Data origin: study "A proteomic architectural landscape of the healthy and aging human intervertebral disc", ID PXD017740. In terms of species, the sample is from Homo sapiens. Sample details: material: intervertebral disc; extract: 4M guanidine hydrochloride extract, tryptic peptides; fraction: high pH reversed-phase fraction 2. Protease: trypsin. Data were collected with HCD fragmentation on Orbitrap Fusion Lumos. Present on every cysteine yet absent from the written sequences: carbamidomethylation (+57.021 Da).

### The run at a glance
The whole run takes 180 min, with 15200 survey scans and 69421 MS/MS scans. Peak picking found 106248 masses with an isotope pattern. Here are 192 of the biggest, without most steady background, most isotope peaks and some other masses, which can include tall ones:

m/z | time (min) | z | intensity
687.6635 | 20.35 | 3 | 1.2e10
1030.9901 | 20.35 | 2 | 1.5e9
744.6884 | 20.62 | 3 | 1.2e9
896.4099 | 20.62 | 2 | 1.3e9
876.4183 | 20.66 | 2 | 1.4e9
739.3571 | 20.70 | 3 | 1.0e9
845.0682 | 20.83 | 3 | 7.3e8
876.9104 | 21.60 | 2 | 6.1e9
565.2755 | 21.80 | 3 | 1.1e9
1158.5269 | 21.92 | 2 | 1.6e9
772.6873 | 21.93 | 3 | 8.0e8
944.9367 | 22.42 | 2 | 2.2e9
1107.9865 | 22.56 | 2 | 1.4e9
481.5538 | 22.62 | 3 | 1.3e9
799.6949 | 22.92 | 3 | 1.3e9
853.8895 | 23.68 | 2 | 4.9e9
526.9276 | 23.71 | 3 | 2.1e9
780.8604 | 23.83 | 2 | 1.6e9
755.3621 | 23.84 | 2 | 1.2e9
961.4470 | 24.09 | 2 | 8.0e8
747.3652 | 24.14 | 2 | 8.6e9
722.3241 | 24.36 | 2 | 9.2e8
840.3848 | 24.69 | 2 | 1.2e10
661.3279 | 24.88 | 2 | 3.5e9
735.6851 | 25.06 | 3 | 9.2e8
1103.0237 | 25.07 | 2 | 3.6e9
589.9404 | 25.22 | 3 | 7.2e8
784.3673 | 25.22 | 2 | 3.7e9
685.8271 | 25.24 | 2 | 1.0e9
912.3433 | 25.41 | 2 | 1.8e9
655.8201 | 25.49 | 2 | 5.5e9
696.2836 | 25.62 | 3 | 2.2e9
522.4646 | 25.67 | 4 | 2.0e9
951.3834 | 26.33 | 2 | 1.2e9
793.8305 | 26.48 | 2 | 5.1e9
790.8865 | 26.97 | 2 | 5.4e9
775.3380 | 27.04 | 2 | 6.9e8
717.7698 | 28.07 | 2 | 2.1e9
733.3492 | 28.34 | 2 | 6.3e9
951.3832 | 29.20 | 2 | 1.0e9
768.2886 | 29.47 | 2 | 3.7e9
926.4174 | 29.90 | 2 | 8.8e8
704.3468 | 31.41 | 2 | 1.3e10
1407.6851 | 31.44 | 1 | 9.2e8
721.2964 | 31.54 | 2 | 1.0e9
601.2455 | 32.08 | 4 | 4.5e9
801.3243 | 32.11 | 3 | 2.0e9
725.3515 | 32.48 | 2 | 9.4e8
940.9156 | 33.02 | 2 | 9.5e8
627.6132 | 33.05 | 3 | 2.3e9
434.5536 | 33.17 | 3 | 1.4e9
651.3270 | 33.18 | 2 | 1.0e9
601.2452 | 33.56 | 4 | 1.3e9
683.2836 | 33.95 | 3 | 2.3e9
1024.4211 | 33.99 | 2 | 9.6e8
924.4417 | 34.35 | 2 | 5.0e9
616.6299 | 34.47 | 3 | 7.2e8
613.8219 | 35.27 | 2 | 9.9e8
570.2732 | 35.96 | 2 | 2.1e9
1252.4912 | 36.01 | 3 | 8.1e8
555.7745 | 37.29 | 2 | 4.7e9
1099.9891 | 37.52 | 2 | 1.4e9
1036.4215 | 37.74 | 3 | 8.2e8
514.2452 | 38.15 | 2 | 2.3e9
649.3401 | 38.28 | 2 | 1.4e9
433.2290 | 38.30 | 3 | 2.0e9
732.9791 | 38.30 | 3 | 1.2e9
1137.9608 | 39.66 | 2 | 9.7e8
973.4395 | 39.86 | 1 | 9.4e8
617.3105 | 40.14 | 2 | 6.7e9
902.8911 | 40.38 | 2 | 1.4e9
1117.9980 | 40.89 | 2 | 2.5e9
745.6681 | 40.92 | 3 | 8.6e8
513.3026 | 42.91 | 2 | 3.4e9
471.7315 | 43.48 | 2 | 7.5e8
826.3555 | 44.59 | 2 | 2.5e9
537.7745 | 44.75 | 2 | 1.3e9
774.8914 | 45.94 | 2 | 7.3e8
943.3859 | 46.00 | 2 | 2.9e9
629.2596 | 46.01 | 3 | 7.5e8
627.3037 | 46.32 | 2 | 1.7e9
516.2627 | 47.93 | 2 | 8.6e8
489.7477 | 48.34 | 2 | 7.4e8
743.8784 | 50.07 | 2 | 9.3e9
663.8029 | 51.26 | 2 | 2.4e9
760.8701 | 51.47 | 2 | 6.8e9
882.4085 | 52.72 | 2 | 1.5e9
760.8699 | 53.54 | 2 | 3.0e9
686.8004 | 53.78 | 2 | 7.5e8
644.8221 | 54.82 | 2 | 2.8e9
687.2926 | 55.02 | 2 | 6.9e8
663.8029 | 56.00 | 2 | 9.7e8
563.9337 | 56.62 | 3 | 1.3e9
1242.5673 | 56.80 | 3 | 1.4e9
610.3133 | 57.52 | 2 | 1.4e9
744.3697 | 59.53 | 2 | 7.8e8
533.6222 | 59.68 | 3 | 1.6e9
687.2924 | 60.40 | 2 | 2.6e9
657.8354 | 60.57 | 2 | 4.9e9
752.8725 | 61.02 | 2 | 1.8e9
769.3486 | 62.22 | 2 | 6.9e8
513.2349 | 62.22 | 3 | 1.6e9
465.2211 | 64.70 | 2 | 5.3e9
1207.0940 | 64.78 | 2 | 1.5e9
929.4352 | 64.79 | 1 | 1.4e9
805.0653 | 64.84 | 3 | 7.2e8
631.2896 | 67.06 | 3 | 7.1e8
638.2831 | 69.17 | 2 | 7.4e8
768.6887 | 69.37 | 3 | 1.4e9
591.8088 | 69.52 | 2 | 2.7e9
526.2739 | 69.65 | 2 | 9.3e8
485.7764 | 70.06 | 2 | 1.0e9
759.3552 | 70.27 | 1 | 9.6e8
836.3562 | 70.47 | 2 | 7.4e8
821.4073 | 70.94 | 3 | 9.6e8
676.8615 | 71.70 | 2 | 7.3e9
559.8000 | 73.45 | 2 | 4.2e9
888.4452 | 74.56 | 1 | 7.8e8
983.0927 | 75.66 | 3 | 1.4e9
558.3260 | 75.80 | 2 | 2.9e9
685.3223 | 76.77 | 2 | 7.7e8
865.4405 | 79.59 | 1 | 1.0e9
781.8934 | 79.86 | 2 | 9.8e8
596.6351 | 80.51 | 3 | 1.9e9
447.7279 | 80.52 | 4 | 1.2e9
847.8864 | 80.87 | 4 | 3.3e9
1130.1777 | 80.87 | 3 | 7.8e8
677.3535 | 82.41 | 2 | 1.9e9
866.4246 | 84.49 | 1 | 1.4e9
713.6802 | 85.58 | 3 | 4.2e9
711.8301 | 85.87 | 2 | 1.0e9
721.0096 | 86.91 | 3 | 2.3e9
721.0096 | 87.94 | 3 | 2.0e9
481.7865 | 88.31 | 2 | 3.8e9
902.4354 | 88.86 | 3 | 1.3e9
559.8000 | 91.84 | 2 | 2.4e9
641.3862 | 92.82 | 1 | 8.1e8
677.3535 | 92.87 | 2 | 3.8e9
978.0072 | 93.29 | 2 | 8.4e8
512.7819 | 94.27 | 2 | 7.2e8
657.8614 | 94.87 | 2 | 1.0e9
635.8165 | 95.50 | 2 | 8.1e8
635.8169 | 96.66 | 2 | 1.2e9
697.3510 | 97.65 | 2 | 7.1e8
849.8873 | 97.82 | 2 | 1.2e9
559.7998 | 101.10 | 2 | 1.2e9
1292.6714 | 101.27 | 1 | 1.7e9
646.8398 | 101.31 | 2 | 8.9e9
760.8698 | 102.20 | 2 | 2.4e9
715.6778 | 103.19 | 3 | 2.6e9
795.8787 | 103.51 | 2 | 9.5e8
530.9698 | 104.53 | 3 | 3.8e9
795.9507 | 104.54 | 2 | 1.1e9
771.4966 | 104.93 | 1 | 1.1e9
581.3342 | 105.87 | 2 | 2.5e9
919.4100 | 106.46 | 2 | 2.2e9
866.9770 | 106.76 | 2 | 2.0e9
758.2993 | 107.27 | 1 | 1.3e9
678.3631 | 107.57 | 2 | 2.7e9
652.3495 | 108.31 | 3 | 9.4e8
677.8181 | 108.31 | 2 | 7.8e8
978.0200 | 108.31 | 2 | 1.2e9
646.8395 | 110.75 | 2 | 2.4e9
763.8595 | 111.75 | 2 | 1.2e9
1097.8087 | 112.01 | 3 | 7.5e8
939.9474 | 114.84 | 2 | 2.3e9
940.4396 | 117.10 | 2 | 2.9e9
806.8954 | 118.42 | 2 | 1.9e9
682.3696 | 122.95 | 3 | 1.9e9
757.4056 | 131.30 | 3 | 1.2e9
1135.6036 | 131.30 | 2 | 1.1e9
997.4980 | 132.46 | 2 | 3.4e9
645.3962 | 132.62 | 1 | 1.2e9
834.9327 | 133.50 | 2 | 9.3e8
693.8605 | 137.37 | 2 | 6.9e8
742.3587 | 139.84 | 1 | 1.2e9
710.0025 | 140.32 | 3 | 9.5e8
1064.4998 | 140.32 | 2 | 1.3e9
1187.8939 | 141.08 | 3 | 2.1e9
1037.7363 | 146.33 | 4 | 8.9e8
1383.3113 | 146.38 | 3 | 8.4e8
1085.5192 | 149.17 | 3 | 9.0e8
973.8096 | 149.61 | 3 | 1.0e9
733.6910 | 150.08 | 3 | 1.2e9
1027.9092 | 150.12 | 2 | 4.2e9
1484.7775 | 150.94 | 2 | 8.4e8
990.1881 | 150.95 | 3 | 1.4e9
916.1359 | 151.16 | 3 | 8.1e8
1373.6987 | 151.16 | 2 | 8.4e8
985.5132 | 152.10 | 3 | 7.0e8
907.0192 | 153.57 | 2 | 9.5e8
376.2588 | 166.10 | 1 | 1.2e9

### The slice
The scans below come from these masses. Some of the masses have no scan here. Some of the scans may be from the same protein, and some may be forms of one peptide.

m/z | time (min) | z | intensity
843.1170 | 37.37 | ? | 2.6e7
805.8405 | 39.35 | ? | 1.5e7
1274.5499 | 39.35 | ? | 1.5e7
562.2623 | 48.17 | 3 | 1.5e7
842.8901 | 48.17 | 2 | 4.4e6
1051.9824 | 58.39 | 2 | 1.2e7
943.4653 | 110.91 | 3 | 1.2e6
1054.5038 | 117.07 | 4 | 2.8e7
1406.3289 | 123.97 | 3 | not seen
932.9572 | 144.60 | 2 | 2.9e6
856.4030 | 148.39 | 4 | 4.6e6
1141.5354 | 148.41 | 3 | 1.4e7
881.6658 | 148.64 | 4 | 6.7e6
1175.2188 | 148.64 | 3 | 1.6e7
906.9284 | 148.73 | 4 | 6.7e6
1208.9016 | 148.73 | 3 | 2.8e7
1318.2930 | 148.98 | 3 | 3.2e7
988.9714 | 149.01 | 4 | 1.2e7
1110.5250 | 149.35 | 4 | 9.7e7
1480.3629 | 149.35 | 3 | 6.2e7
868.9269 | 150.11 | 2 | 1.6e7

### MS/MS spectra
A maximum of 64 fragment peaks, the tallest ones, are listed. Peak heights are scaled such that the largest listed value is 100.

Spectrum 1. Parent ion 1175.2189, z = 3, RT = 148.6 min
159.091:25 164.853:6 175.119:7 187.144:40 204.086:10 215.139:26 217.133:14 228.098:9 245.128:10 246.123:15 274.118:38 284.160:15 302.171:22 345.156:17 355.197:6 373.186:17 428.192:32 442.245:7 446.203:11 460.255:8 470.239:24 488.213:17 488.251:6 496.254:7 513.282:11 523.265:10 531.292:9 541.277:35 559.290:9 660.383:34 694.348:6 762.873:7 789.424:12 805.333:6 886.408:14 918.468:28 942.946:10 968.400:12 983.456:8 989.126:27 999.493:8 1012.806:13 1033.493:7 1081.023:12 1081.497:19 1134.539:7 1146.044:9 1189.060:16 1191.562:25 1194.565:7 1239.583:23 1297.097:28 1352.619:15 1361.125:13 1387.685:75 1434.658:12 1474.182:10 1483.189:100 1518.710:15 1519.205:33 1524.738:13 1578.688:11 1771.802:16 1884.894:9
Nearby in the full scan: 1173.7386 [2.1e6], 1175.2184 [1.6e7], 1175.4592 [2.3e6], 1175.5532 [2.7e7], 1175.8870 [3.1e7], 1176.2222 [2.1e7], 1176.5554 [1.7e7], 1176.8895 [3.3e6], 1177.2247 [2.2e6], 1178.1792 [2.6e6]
What each peak is:
175.119  y1
660.383  y5
789.424  y6
918.468  y7
1033.493  y8
1134.539  y9
1191.562  y10
1387.685  y12
694.348  y12++
1524.738  y13
762.873  y13++
1771.802  y15
886.408  y15++
1884.894  y16
942.946  y16++
999.493  y17++
1081.023  y18++
1189.060  y20++
1239.583  y21++
1297.097  y22++
1361.125  y23++
1434.658  y24++
1483.189  y25++
1518.710  y26++
215.139  b2
302.171  b3
488.251  b4
559.290  b5
1352.619  y23-NH3++
1474.182  y25-H2O++
284.160  b3-H2O
470.239  b4-H2O
541.277  b5-H2O
187.144  a2
460.255  a4
531.292  a5
217.133  int PF-CO
245.128  int PF
246.123  int SW-CO
274.118  int SW
345.156  int SWA
355.197  int PVGT
373.186  int PFQ
488.213  int PFQD
159.091  immonium W
1519.205  y26++ isotope
Likeliest peptide: TISWAPFQDTSEYIISCHPVGTDEEPLQFR (0.99)
From: Fibronectin (FN1, P02751)

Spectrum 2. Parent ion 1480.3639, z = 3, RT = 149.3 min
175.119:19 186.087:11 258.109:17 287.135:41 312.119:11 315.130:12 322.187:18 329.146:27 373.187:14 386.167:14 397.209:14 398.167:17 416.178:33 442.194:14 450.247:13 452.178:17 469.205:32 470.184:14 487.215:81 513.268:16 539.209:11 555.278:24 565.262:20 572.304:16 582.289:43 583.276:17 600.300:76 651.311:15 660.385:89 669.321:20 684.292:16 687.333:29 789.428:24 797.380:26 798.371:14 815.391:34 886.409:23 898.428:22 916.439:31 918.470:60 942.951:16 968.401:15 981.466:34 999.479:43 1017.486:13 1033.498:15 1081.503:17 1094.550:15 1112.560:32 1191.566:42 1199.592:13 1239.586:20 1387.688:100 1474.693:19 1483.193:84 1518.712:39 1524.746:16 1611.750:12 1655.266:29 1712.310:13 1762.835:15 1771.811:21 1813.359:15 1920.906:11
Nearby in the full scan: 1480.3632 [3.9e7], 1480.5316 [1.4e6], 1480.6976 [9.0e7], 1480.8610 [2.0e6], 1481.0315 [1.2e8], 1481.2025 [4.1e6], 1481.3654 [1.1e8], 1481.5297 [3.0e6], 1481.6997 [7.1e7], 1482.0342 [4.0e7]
Compared with scan 1, the neutral mass is about 915.43 Da heavier. Shared peaks include scan 1's y12, y13, y15, y15++, y16++, y21++, y25++ and y26++.
What each peak is:
175.119  y1
322.187  y2
450.247  y3
660.385  y5
789.428  y6
918.470  y7
1033.498  y8
1191.566  y10
1387.688  y12
1524.746  y13
1771.811  y15
886.409  y15++
942.951  y16++
1239.586  y21++
1483.193  y25++
1518.712  y26++
1611.750  y27++
1655.266  y28++
287.135  b3
416.178  b4
487.215  b5
600.300  b6
687.333  b7
815.391  b8
916.439  b9
1017.486  b10
398.167  b4-H2O
469.205  b5-H2O
470.184  b5-NH3
582.289  b6-H2O
583.276  b6-NH3
669.321  b7-H2O
797.380  b8-H2O
798.371  b8-NH3
898.428  b9-H2O
1112.560  b11-H2O
1199.592  b12-H2O
572.304  a6
186.087  int GQ
258.109  int QE
315.130  int GQE
329.146  int QEA
373.187  int PFQ
386.167  int GQEA
Likeliest peptide: TGQEALSQTTISWAPFQDTSEYIISCHPVGTDEEPLQFR (0.99)
From: Fibronectin (FN1, P02751)

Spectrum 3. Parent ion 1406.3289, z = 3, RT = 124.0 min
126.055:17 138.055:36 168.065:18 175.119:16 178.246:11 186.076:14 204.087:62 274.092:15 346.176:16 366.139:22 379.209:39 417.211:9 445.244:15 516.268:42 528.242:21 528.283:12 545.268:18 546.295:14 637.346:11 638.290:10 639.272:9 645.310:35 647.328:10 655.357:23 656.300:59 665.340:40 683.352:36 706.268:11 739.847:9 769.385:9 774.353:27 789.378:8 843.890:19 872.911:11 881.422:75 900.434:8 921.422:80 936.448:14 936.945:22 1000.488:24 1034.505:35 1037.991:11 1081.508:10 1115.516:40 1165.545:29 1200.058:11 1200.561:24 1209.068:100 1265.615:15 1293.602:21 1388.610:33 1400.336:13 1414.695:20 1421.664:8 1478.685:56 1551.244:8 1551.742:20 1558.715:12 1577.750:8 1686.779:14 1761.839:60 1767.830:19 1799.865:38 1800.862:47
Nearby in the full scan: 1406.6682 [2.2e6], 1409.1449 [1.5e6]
What each peak is:
175.119  y1
379.209  y3
516.268  y4
645.310  y5
774.353  y6
921.422  y7
1034.505  y8
1165.545  y9
1293.602  y10
1421.664  y11
1478.685  y12
739.847  y12++
1577.750  y13
789.378  y13++
1761.839  y15
881.422  y15++
1037.991  y18++
1081.508  y19++
1209.068  y22++
1265.615  y23++
1414.695  y26++
1551.244  y29++
346.176  b3
445.244  b4
546.295  b5
683.352  b6
1000.488  b9
1115.516  b10
1388.610  b13
1558.715  b15
1686.779  b16
843.890  b16++
1799.865  b17
900.434  b17++
872.911  y15-NH3++
936.448  y16-H2O++
936.945  y16-NH3++
1200.058  y22-H2O++
1200.561  y22-NH3++
528.283  b5-H2O
665.340  b6-H2O
655.357  a6
528.242  int PGTSGQ
1551.742  y29++ isotope
1800.862  b17 isotope
Likeliest peptide: TPFVTHPGYDTGN[Deamidated]GIQLPGTSGQQPSVGQQMIFEEHGFR at M+1 (0.90)
From: Fibronectin (FN1, P02751)

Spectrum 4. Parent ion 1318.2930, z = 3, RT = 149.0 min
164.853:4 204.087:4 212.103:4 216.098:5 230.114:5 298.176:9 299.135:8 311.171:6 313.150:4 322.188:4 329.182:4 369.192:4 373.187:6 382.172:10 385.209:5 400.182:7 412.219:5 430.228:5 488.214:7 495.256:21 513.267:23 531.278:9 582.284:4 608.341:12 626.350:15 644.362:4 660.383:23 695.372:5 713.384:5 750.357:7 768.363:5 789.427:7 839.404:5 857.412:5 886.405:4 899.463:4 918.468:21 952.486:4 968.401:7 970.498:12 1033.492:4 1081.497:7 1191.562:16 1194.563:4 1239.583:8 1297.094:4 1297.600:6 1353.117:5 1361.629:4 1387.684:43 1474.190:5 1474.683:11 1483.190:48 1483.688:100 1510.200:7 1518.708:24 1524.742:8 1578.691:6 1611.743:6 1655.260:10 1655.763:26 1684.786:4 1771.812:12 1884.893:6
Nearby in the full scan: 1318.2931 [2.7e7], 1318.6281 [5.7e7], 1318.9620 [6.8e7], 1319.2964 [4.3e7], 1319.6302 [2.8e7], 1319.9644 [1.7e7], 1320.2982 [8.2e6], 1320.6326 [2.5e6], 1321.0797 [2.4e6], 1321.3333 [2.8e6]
Compared with scan 1, this peptide measures about 429.22 Da heavier. Recurring here: that scan's y13, y15, y15++, y16, y21++, y22++, y25++ and y26++. Shifted by that mass: that scan's b2 to 644.362 (b6 here).
What each peak is:
322.188  y2
660.383  y5
789.427  y6
918.468  y7
1033.492  y8
1191.562  y10
1387.684  y12
1524.742  y13
1684.786  y14
1771.812  y15
886.405  y15++
1884.893  y16
1239.583  y21++
1297.094  y22++
1483.190  y25++
1518.708  y26++
1611.743  y27++
1655.260  y28++
329.182  b3
430.228  b4
531.278  b5
644.362  b6
1474.190  y25-H2O++
1474.683  y25-NH3++
1510.200  y26-NH3++
311.171  b3-H2O
412.219  b4-H2O
513.267  b5-H2O
626.350  b6-H2O
713.384  b7-H2O
899.463  b8-H2O
970.498  b9-H2O
212.103  int QT-H2O
216.098  int SQ
230.114  int QT
373.187  int PFQ
488.214  int PFQD
1297.600  y22++ isotope
1483.688  y25++ isotope
1655.763  y28++ isotope
Likeliest peptide: LSQTTISWAPFQDTSEYIISCHPVGTDEEPLQFR (0.99)
From: Fibronectin (FN1, P02751)

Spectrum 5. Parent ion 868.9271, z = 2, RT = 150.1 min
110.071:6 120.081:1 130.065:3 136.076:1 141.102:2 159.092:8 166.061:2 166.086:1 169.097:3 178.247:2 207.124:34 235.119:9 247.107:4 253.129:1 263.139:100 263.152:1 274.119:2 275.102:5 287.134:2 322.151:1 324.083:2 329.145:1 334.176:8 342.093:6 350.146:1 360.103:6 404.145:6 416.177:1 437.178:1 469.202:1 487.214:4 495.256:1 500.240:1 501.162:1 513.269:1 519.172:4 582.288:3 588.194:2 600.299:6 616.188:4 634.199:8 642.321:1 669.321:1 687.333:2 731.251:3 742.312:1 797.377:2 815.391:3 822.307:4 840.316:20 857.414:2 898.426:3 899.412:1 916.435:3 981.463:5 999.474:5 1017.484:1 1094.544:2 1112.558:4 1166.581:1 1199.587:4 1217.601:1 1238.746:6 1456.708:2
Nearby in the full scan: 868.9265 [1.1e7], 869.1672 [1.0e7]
Compared with scan 2, this peptide measures about 2702.23 Da lighter. Shared peaks include scan 2's b3, b4, b5, b6, b7, b8, b9 and b10.
What each peak is:
166.086  y1
263.139  y2
334.176  y3
287.134  b3
416.177  b4
487.214  b5
600.299  b6
687.333  b7
815.391  b8
916.435  b9
1017.484  b10
1217.601  b12
469.202  b5-H2O
582.288  b6-H2O
669.321  b7-H2O
797.377  b8-H2O
898.426  b9-H2O
899.412  b9-NH3
999.474  b10-H2O
1112.558  b11-H2O
1199.587  b12-H2O
1456.708  b14-H2O
141.102  int AP-CO
169.097  int AP
274.119  int SW
329.145  int QEA
120.081  immonium F
159.092  immonium W
Likeliest peptide: TGQEALSQTTISWAPF (0.99)
From: Fibronectin (FN1, P02751)

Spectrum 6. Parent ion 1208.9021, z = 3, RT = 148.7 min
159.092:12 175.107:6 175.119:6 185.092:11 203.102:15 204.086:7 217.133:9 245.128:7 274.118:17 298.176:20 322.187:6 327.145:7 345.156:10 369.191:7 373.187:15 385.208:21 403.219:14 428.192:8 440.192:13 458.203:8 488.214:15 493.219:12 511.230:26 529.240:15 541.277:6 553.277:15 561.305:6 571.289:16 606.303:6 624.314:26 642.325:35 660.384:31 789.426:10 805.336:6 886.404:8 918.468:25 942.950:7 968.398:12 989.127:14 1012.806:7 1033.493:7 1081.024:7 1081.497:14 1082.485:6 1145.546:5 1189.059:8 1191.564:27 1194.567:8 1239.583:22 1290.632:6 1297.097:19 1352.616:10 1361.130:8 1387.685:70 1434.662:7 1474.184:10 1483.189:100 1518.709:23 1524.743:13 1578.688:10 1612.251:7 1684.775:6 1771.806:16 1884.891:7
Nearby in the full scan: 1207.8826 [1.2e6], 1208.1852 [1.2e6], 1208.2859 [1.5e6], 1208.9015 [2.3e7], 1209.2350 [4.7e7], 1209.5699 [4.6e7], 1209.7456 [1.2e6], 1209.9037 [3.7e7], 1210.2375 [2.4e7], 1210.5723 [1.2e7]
Relative to scan 1, the neutral mass is about 101.05 Da heavier. Recurring here: that scan's y16++, y18++, y20++, y21++, y22++, y23++, y24++ and y26++. Moved by the same mass: scan 1's b3 to 403.219 (b4 here).
What each peak is:
175.119  y1
322.187  y2
660.384  y5
789.426  y6
918.468  y7
1033.493  y8
1191.564  y10
1290.632  y11
1387.685  y12
1524.743  y13
1684.775  y14
1771.806  y15
886.404  y15++
1884.891  y16
942.950  y16++
1081.024  y18++
1145.546  y19++
1189.059  y20++
1239.583  y21++
1297.097  y22++
1361.130  y23++
1434.662  y24++
1518.709  y26++
203.102  b2
403.219  b4
1352.616  y23-NH3++
185.092  b2-H2O
298.176  b3-H2O
385.208  b4-H2O
571.289  b5-H2O
642.325  b6-H2O
175.107  a2
217.133  int PF-CO
245.128  int PF
274.118  int SW
327.145  int SWA-H2O
345.156  int SWA
373.187  int PFQ
488.214  int PFQD
159.092  immonium W
Likeliest peptide: TTISWAPFQDTSEYIISCHPVGTDEEPLQFR (0.99)
From: Fibronectin (FN1, P02751)

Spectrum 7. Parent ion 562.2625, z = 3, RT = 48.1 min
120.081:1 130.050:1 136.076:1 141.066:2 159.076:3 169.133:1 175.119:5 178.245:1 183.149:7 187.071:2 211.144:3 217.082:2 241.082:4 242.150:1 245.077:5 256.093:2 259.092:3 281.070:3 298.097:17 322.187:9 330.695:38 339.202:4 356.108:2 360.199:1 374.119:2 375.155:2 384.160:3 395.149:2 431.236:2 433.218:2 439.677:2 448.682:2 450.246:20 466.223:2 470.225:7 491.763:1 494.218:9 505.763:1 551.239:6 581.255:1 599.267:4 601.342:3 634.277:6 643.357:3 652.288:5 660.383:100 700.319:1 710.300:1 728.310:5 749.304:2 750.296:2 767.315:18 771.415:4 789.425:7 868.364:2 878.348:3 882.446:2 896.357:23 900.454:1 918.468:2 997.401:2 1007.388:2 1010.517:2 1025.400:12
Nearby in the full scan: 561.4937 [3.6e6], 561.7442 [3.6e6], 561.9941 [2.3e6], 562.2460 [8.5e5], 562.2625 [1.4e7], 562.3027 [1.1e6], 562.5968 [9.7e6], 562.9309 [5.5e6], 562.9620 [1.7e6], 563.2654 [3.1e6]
Compared with scan 1, this peptide measures about 1838.87 Da lighter. Shared peaks include that scan's y1, y5, y6 and y7.
What each peak is:
175.119  y1
322.187  y2
450.246  y3
660.383  y5
330.695  y5++
789.425  y6
918.468  y7
298.097  b2
395.149  b3
494.218  b4
551.239  b5
652.288  b6
767.315  b7
384.160  b7++
896.357  b8
448.682  b8++
1025.400  b9
433.218  y3-NH3
643.357  y5-NH3
771.415  y6-H2O
900.454  y7-H2O
634.277  b6-H2O
749.304  b7-H2O
375.155  b7-H2O++
878.348  b8-H2O
439.677  b8-H2O++
1007.388  b9-H2O
466.223  a4
868.364  a8
997.401  a9
141.066  int GT-H2O
159.076  int GT
183.149  int PL-CO
211.144  int PL
217.082  int TD
241.082  int EE-H2O
242.150  int LQ
245.077  int DE
259.092  int EE
339.202  int PLQ
356.108  int DEE-H2O
374.119  int DEE
470.225  int PVGTD
599.267  int PVGTDE
120.081  immonium F
Likeliest peptide: CHPVGTDEEPLQFR (0.99)
From: Fibronectin (FN1, P02751)

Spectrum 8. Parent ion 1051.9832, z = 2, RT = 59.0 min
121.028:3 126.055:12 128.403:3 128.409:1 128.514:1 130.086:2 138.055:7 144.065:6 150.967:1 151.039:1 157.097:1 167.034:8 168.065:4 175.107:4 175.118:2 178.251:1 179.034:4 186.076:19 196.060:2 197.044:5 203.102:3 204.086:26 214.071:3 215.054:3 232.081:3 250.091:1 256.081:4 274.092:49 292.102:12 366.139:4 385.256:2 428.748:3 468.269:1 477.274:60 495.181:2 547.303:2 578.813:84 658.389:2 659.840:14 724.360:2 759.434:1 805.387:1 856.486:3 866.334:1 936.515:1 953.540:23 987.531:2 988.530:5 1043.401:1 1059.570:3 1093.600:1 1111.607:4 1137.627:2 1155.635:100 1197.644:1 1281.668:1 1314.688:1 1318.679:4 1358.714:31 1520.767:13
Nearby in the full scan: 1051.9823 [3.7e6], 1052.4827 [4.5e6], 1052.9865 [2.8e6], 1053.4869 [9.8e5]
What each peak is:
175.118  y1
385.256  y3
658.389  y6
759.434  y7
856.486  y8
428.748  y8++
953.540  y9
477.274  y9++
203.102  b2
936.515  y9-NH3
468.269  y9-H2O++
175.107  a2
138.055  oxonium HexNAc fragment
144.065  oxonium HexNAc fragment
168.065  oxonium HexNAc-2H2O
186.076  oxonium HexNAc-H2O
204.086  oxonium HexNAc
274.092  oxonium NeuAc-H2O
292.102  oxonium NeuAc
366.139  oxonium HexHexNAc
1155.635  Y0
1358.714  Y1
Likeliest peptide: TTPPTTATPIR plus O-linked sugar of composition HexNAc1Hex1NeuAc2 (+947.323 Da), site not determined (0.90)
From: Fibronectin (FN1, P02751)

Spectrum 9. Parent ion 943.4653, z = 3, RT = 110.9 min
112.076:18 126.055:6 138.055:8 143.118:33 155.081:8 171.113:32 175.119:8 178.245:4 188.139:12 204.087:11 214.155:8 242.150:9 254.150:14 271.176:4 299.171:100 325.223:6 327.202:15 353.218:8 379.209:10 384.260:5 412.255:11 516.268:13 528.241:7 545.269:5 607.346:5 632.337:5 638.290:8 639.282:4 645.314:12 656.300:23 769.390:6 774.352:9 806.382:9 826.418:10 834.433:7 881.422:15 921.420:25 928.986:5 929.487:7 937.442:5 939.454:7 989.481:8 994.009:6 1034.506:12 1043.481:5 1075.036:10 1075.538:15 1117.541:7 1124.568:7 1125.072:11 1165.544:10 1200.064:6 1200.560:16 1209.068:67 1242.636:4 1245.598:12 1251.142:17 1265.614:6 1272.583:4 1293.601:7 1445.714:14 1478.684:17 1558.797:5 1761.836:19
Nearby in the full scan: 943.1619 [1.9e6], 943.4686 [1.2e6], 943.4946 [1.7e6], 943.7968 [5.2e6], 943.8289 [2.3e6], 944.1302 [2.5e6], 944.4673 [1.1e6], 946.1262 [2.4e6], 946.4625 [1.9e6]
What each peak is:
175.119  y1
379.209  y3
516.268  y4
645.314  y5
774.352  y6
921.420  y7
1034.506  y8
1165.544  y9
1293.601  y10
1478.684  y12
1761.836  y15
881.422  y15++
1209.068  y22++
1265.614  y23++
171.113  b2
299.171  b3
412.255  b4
1200.064  y22-H2O++
1200.560  y22-NH3++
1245.598  b24-NH3++
143.118  a2
271.176  a3
384.260  a4
155.081  int PG
214.155  int IQ-CO
242.150  int IQ
528.241  int PGTSGQ
Likeliest peptide: GIQLPGTSGQQPSVGQQMIFEEHGFR (0.99)
From: Fibronectin (FN1, P02751)

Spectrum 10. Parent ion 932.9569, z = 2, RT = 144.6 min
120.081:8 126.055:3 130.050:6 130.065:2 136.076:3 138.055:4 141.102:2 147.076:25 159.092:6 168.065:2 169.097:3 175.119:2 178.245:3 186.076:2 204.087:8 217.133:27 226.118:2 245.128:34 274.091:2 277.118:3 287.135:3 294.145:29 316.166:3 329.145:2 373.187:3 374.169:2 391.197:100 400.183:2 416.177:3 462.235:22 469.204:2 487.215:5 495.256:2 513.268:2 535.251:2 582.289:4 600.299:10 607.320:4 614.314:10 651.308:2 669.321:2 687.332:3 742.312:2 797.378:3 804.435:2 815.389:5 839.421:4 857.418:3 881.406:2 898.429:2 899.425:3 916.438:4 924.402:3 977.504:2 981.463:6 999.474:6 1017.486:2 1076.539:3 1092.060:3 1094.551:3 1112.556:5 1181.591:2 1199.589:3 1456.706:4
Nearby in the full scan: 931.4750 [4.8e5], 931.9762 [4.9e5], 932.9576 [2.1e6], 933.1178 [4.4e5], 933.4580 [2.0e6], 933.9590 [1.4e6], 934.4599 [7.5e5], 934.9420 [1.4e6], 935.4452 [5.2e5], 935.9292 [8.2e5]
Compared with scan 5, the neutral mass is about 128.06 Da heavier. Recurring here: scan 5's b3, b4, b5, b6, b7, b8, b9 and b10. Moved by the same mass: scan 5's y1 to 294.145 (y2 here), y2 to 391.197 (y3 here), y3 to 462.235 (y4 here).
What each peak is:
147.076  y1
294.145  y2
391.197  y3
462.235  y4
287.135  b3
416.177  b4
487.215  b5
600.299  b6
687.332  b7
815.389  b8
916.438  b9
1017.486  b10
130.050  y1-NH3
277.118  y2-NH3
373.187  y3-H2O
374.169  y3-NH3
469.204  b5-H2O
582.289  b6-H2O
669.321  b7-H2O
797.378  b8-H2O
898.429  b9-H2O
999.474  b10-H2O
1112.556  b11-H2O
1199.589  b12-H2O
1456.706  b14-H2O
141.102  int AP-CO
169.097  int AP
217.133  int PF-CO
245.128  int PF
316.166  int APF
329.145  int QEA
120.081  immonium F
159.092  immonium W
Likeliest peptide: TGQEALSQTTISWAPFQ (0.99)
From: Fibronectin (FN1, P02751)

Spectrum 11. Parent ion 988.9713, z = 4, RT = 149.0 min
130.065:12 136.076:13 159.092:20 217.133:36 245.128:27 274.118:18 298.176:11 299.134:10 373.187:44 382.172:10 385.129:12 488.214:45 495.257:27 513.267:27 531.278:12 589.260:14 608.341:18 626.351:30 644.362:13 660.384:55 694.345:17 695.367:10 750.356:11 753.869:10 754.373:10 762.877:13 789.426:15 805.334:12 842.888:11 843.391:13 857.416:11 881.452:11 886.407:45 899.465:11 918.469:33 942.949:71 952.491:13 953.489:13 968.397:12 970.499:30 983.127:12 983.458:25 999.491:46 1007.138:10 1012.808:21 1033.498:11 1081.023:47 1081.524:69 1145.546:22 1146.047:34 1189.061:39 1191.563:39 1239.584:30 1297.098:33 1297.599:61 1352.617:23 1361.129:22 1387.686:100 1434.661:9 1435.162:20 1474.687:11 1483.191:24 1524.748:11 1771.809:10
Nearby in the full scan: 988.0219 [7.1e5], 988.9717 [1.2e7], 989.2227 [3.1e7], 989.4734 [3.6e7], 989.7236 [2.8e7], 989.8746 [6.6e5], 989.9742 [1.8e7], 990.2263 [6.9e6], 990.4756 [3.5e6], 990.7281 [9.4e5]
Same neutral mass as scan 4, in a different charge state and at about the same time. The peaks in common include scan 4's y10, y12, y13, y15, y15++, y21++, y22++ and y25++.
What each peak is:
660.384  y5
789.426  y6
918.469  y7
1033.498  y8
1191.563  y10
1387.686  y12
694.345  y12++
1524.748  y13
762.877  y13++
842.888  y14++
1771.809  y15
886.407  y15++
942.949  y16++
999.491  y17++
1081.023  y18++
1145.546  y19++
1189.061  y20++
1239.584  y21++
1297.098  y22++
1361.129  y23++
1434.661  y24++
1483.191  y25++
1012.808  y26+++
531.278  b5
644.362  b6
753.869  y13-H2O++
1352.617  y23-NH3++
1474.687  y25-NH3++
513.267  b5-H2O
626.351  b6-H2O
899.465  b8-H2O
970.499  b9-H2O
217.133  int PF-CO
245.128  int PF
274.118  int SW
373.187  int PFQ
385.129  int SCH
488.214  int PFQD
589.260  int PFQDT
136.076  immonium Y
159.092  immonium W
754.373  y13-H2O++ isotope
843.391  y14++ isotope
1081.524  y18++ isotope
1146.047  y19++ isotope
1297.599  y22++ isotope
1435.162  y24++ isotope
Likeliest peptide: LSQTTISWAPFQDTSEYIISCHPVGTDEEPLQFR (0.99)
From: Fibronectin (FN1, P02751)

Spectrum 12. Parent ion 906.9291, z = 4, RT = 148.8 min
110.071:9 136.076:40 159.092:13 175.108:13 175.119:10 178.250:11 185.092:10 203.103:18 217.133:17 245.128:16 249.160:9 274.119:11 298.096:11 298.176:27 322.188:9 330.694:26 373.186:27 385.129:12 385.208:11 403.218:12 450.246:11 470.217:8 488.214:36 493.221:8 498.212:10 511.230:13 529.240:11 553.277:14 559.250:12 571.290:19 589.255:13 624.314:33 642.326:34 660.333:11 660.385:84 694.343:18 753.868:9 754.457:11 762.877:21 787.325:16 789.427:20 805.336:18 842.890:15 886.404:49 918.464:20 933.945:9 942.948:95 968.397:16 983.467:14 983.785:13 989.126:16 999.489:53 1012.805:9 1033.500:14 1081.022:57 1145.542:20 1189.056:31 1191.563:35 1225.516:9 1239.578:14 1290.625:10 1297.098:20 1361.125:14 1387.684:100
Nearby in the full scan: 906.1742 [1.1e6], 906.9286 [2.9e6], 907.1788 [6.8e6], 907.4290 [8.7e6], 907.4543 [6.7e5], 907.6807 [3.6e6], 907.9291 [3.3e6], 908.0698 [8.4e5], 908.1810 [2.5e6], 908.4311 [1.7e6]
The same neutral mass as scan 6, in a different charge state and at about the same time. The peaks in common include that scan's y15++, y16++, y18++, y19++, y20++, y21++, y22++ and y23++.
What each peak is:
175.119  y1
322.188  y2
450.246  y3
660.385  y5
330.694  y5++
789.427  y6
918.464  y7
1033.500  y8
1191.563  y10
1290.625  y11
1387.684  y12
694.343  y12++
762.877  y13++
842.890  y14++
886.404  y15++
942.948  y16++
999.489  y17++
1081.022  y18++
1145.542  y19++
1189.056  y20++
1239.578  y21++
1297.098  y22++
1361.125  y23++
989.126  y25+++
1012.805  y26+++
203.103  b2
403.218  b4
660.333  b6
753.868  y13-H2O++
933.945  y16-H2O++
185.092  b2-H2O
298.176  b3-H2O
385.208  b4-H2O
571.290  b5-H2O
642.326  b6-H2O
175.108  a2
217.133  int PF-CO
245.128  int PF
274.119  int SW
298.096  int CH
373.186  int PFQ
385.129  int SCH
488.214  int PFQD
498.212  int ISCH
110.071  immonium H
136.076  immonium Y
159.092  immonium W
Likeliest peptide: TTISWAPFQDTSEYIISCHPVGTDEEPLQFR (0.99)
From: Fibronectin (FN1, P02751)

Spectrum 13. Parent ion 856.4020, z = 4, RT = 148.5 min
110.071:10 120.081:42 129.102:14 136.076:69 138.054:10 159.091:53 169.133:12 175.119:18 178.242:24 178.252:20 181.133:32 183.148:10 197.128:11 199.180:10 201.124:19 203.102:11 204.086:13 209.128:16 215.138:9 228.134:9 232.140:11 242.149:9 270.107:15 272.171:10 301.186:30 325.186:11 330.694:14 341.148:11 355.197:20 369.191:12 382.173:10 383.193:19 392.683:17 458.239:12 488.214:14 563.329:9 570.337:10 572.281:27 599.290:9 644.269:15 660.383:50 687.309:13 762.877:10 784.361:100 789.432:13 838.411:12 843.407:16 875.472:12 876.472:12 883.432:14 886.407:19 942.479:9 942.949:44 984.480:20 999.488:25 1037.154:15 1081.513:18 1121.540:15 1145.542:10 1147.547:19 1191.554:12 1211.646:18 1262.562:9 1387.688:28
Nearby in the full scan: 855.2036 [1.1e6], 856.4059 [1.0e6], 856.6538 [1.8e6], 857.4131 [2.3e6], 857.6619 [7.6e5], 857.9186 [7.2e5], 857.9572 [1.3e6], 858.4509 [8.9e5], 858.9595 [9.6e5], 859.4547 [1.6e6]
Relative to scan 1, the neutral mass is about 101.06 Da lighter. Shared peaks include that scan's y5, y6, y10, y12, y13++, y15++, y16++ and y17++. Moved by the same mass: scan 1's b5 to 458.239 (b4 here).
What each peak is:
175.119  y1
563.329  y4
660.383  y5
330.694  y5++
789.432  y6
1191.554  y10
1387.688  y12
762.877  y13++
886.407  y15++
942.949  y16++
999.488  y17++
1145.542  y19++
201.124  b2
458.239  b4
1262.562  b11
369.191  b3-H2O
355.197  int PVGT
488.214  int PFQD
110.071  immonium H
120.081  immonium F
136.076  immonium Y
159.091  immonium W
Likeliest peptide: ISWAPFQDTSEYIISCHPVGTDEEPLQFR (0.99)
From: Fibronectin (FN1, P02751)

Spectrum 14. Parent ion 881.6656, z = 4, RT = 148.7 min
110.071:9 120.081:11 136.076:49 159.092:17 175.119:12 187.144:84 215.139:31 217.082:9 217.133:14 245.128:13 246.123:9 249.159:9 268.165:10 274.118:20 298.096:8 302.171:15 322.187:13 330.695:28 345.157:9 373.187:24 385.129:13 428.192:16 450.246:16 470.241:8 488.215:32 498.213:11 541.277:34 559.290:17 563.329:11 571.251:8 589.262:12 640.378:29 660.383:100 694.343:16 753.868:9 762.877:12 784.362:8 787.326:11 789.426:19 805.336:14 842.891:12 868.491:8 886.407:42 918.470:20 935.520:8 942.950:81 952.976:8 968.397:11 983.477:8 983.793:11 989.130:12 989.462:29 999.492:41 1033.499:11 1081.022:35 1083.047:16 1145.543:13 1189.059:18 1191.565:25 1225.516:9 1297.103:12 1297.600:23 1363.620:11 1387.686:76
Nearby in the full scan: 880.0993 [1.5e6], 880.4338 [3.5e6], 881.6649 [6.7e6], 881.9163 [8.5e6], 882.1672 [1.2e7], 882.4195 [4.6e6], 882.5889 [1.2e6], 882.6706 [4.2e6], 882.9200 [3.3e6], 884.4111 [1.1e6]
The same neutral mass as scan 1, in a different charge state and at about the same time. The peaks in common include scan 1's y12++, y13++, y15++, y16++, y17++, y18++, y20++ and y22++.
What each peak is:
175.119  y1
322.187  y2
450.246  y3
563.329  y4
660.383  y5
330.695  y5++
789.426  y6
918.470  y7
1033.499  y8
1191.565  y10
1387.686  y12
694.343  y12++
762.877  y13++
842.891  y14++
886.407  y15++
942.950  y16++
999.492  y17++
1081.022  y18++
1145.543  y19++
1189.059  y20++
1297.103  y22++
989.130  y25+++
215.139  b2
302.171  b3
559.290  b5
1363.620  b12
753.868  y13-H2O++
470.241  b4-H2O
541.277  b5-H2O
187.144  a2
217.082  int DT
217.133  int PF-CO
245.128  int PF
246.123  int SW-CO
274.118  int SW
298.096  int CH
345.157  int SWA
373.187  int PFQ
385.129  int SCH
488.215  int PFQD
498.213  int ISCH
589.262  int PFQDT
110.071  immonium H
120.081  immonium F
136.076  immonium Y
159.092  immonium W
989.462  y25+++ isotope
1297.600  y22++ isotope
Likeliest peptide: TISWAPFQDTSEYIISCHPVGTDEEPLQFR (0.99)
From: Fibronectin (FN1, P02751)

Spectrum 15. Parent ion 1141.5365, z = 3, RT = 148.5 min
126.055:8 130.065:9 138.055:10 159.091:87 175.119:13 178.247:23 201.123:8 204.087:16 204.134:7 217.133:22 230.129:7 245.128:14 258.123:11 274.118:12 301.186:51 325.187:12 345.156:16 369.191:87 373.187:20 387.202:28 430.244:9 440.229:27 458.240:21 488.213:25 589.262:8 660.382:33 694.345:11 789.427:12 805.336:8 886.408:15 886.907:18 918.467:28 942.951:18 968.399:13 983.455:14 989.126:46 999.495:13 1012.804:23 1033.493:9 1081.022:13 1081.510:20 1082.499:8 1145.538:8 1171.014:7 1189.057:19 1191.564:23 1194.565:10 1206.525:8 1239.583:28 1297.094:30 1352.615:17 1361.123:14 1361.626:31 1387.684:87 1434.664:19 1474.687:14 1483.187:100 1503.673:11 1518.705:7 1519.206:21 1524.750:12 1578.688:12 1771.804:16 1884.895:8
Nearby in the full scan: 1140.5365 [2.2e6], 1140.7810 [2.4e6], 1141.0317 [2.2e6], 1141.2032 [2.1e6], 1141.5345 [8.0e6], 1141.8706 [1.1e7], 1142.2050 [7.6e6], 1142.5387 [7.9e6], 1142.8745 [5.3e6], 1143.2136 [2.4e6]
The same neutral mass as scan 13, in a different charge state and at about the same time. Shared peaks include scan 13's y5, y6, y10, y12, y15++, y16++, y17++ and y19++.
What each peak is:
175.119  y1
660.382  y5
789.427  y6
918.467  y7
1033.493  y8
1191.564  y10
1387.684  y12
694.345  y12++
1524.750  y13
1771.804  y15
886.408  y15++
1884.895  y16
942.951  y16++
999.495  y17++
1081.022  y18++
1145.538  y19++
1189.057  y20++
1239.583  y21++
1297.094  y22++
1361.123  y23++
1434.664  y24++
1483.187  y25++
1518.705  y26++
1012.804  y26+++
201.123  b2
387.202  b3
458.240  b4
1352.615  y23-NH3++
369.191  b3-H2O
440.229  b4-H2O
430.244  a4
217.133  int PF-CO
230.129  int WA-CO
245.128  int PF
258.123  int WA
274.118  int SW
345.156  int SWA
373.187  int PFQ
488.213  int PFQD
589.262  int PFQDT
159.091  immonium W
886.907  y15++ isotope
1361.626  y23++ isotope
1519.206  y26++ isotope
Likeliest peptide: ISWAPFQDTSEYIISCHPVGTDEEPLQFR (0.99)
From: Fibronectin (FN1, P02751)

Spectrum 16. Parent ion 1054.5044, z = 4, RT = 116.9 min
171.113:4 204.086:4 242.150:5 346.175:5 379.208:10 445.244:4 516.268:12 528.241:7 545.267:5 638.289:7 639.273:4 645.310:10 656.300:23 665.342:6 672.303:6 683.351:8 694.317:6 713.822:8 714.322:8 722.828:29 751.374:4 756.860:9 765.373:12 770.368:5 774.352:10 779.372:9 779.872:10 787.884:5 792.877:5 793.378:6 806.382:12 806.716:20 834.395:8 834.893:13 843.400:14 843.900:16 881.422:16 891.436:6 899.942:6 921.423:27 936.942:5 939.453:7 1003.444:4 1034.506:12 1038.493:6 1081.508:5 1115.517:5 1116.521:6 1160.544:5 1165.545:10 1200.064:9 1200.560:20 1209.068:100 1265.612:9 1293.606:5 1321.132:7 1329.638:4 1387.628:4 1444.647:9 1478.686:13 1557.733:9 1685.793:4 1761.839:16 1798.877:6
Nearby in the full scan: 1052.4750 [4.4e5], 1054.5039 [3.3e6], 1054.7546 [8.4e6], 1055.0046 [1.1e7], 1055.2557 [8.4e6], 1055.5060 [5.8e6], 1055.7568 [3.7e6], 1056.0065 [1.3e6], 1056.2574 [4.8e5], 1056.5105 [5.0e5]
Compared with scan 9, the neutral mass is about 1386.61 Da heavier. Shared peaks include that scan's y8, y9, y10, y12, y15, y15++, y22++ and y23++. Moved by the same mass: scan 9's b2 to 1557.733 (b15 here), b3 to 1685.793 (b16 here), b4 to 1798.877 (b17 here).
What each peak is:
379.208  y3
516.268  y4
645.310  y5
774.352  y6
921.423  y7
1034.506  y8
1165.545  y9
1293.606  y10
1478.686  y12
1761.839  y15
881.422  y15++
1081.508  y19++
1160.544  y21++
1209.068  y22++
806.382  y22+++
1265.612  y23++
1329.638  y24++
346.175  b3
445.244  b4
683.351  b6
1115.517  b10
1387.628  b13
694.317  b13++
1444.647  b14
722.828  b14++
1557.733  b15
779.372  b15++
1685.793  b16
843.400  b16++
1798.877  b17
899.942  b17++
936.942  y16-NH3++
1200.064  y22-H2O++
1200.560  y22-NH3++
1321.132  y24-NH3++
665.342  b6-H2O
713.822  b14-H2O++
770.368  b15-H2O++
834.395  b16-H2O++
834.893  b16-NH3++
891.436  b17-NH3++
171.113  a2
242.150  int IQ
528.241  int PGTSGQ
714.322  b14-H2O++ isotope
779.872  b15++ isotope
806.716  y22+++ isotope
843.900  b16++ isotope
1116.521  b10 isotope
Likeliest peptide: TPFVTHPGYDTGNGIQLPGTSGQQPSVGQQMIFEEHGFR (0.99)
From: Fibronectin (FN1, P02751)

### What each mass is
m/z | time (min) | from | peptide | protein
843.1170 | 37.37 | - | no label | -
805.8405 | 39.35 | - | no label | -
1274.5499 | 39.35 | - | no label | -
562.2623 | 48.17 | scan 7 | CHPVGTDEEPLQFR | FN1
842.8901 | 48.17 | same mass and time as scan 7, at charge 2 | CHPVGTDEEPLQFR | FN1
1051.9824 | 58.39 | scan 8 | TTPPTTATPIR + O-linked sugar of composition HexNAc1Hex1NeuAc2 (+947.323 Da) (site open) | FN1
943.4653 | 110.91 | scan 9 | GIQLPGTSGQQPSVGQQMIFEEHGFR | FN1
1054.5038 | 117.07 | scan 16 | TPFVTHPGYDTGNGIQLPGTSGQQPSVGQQMIFEEHGFR | FN1
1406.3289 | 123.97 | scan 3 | TPFVTHPGYDTGN[Deamidated]GIQLPGTSGQQPSVGQQMIFEEHGFR at M+1 | FN1
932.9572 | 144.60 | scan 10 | TGQEALSQTTISWAPFQ | FN1
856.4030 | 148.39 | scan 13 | ISWAPFQDTSEYIISCHPVGTDEEPLQFR | FN1
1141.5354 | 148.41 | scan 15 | ISWAPFQDTSEYIISCHPVGTDEEPLQFR | FN1
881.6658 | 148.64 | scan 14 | TISWAPFQDTSEYIISCHPVGTDEEPLQFR | FN1
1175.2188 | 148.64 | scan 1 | TISWAPFQDTSEYIISCHPVGTDEEPLQFR | FN1
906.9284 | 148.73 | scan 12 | TTISWAPFQDTSEYIISCHPVGTDEEPLQFR | FN1
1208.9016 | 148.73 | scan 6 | TTISWAPFQDTSEYIISCHPVGTDEEPLQFR | FN1
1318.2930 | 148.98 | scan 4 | LSQTTISWAPFQDTSEYIISCHPVGTDEEPLQFR | FN1
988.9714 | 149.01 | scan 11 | LSQTTISWAPFQDTSEYIISCHPVGTDEEPLQFR | FN1
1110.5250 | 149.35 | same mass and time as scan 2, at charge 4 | TGQEALSQTTISWAPFQDTSEYIISCHPVGTDEEPLQFR | FN1
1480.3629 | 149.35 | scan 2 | TGQEALSQTTISWAPFQDTSEYIISCHPVGTDEEPLQFR | FN1
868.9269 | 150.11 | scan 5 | TGQEALSQTTISWAPF | FN1

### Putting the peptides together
- Scans 1, 2, 3, 4, 5, 6, 7, 8, 9, 10, 11, 12, 13, 14, 15 and 16: 11 peptides of Fibronectin (FN1, P02751). These scans cover residues 2111-2149, 2151-2161 and 2202-2240 of its 2477 residues.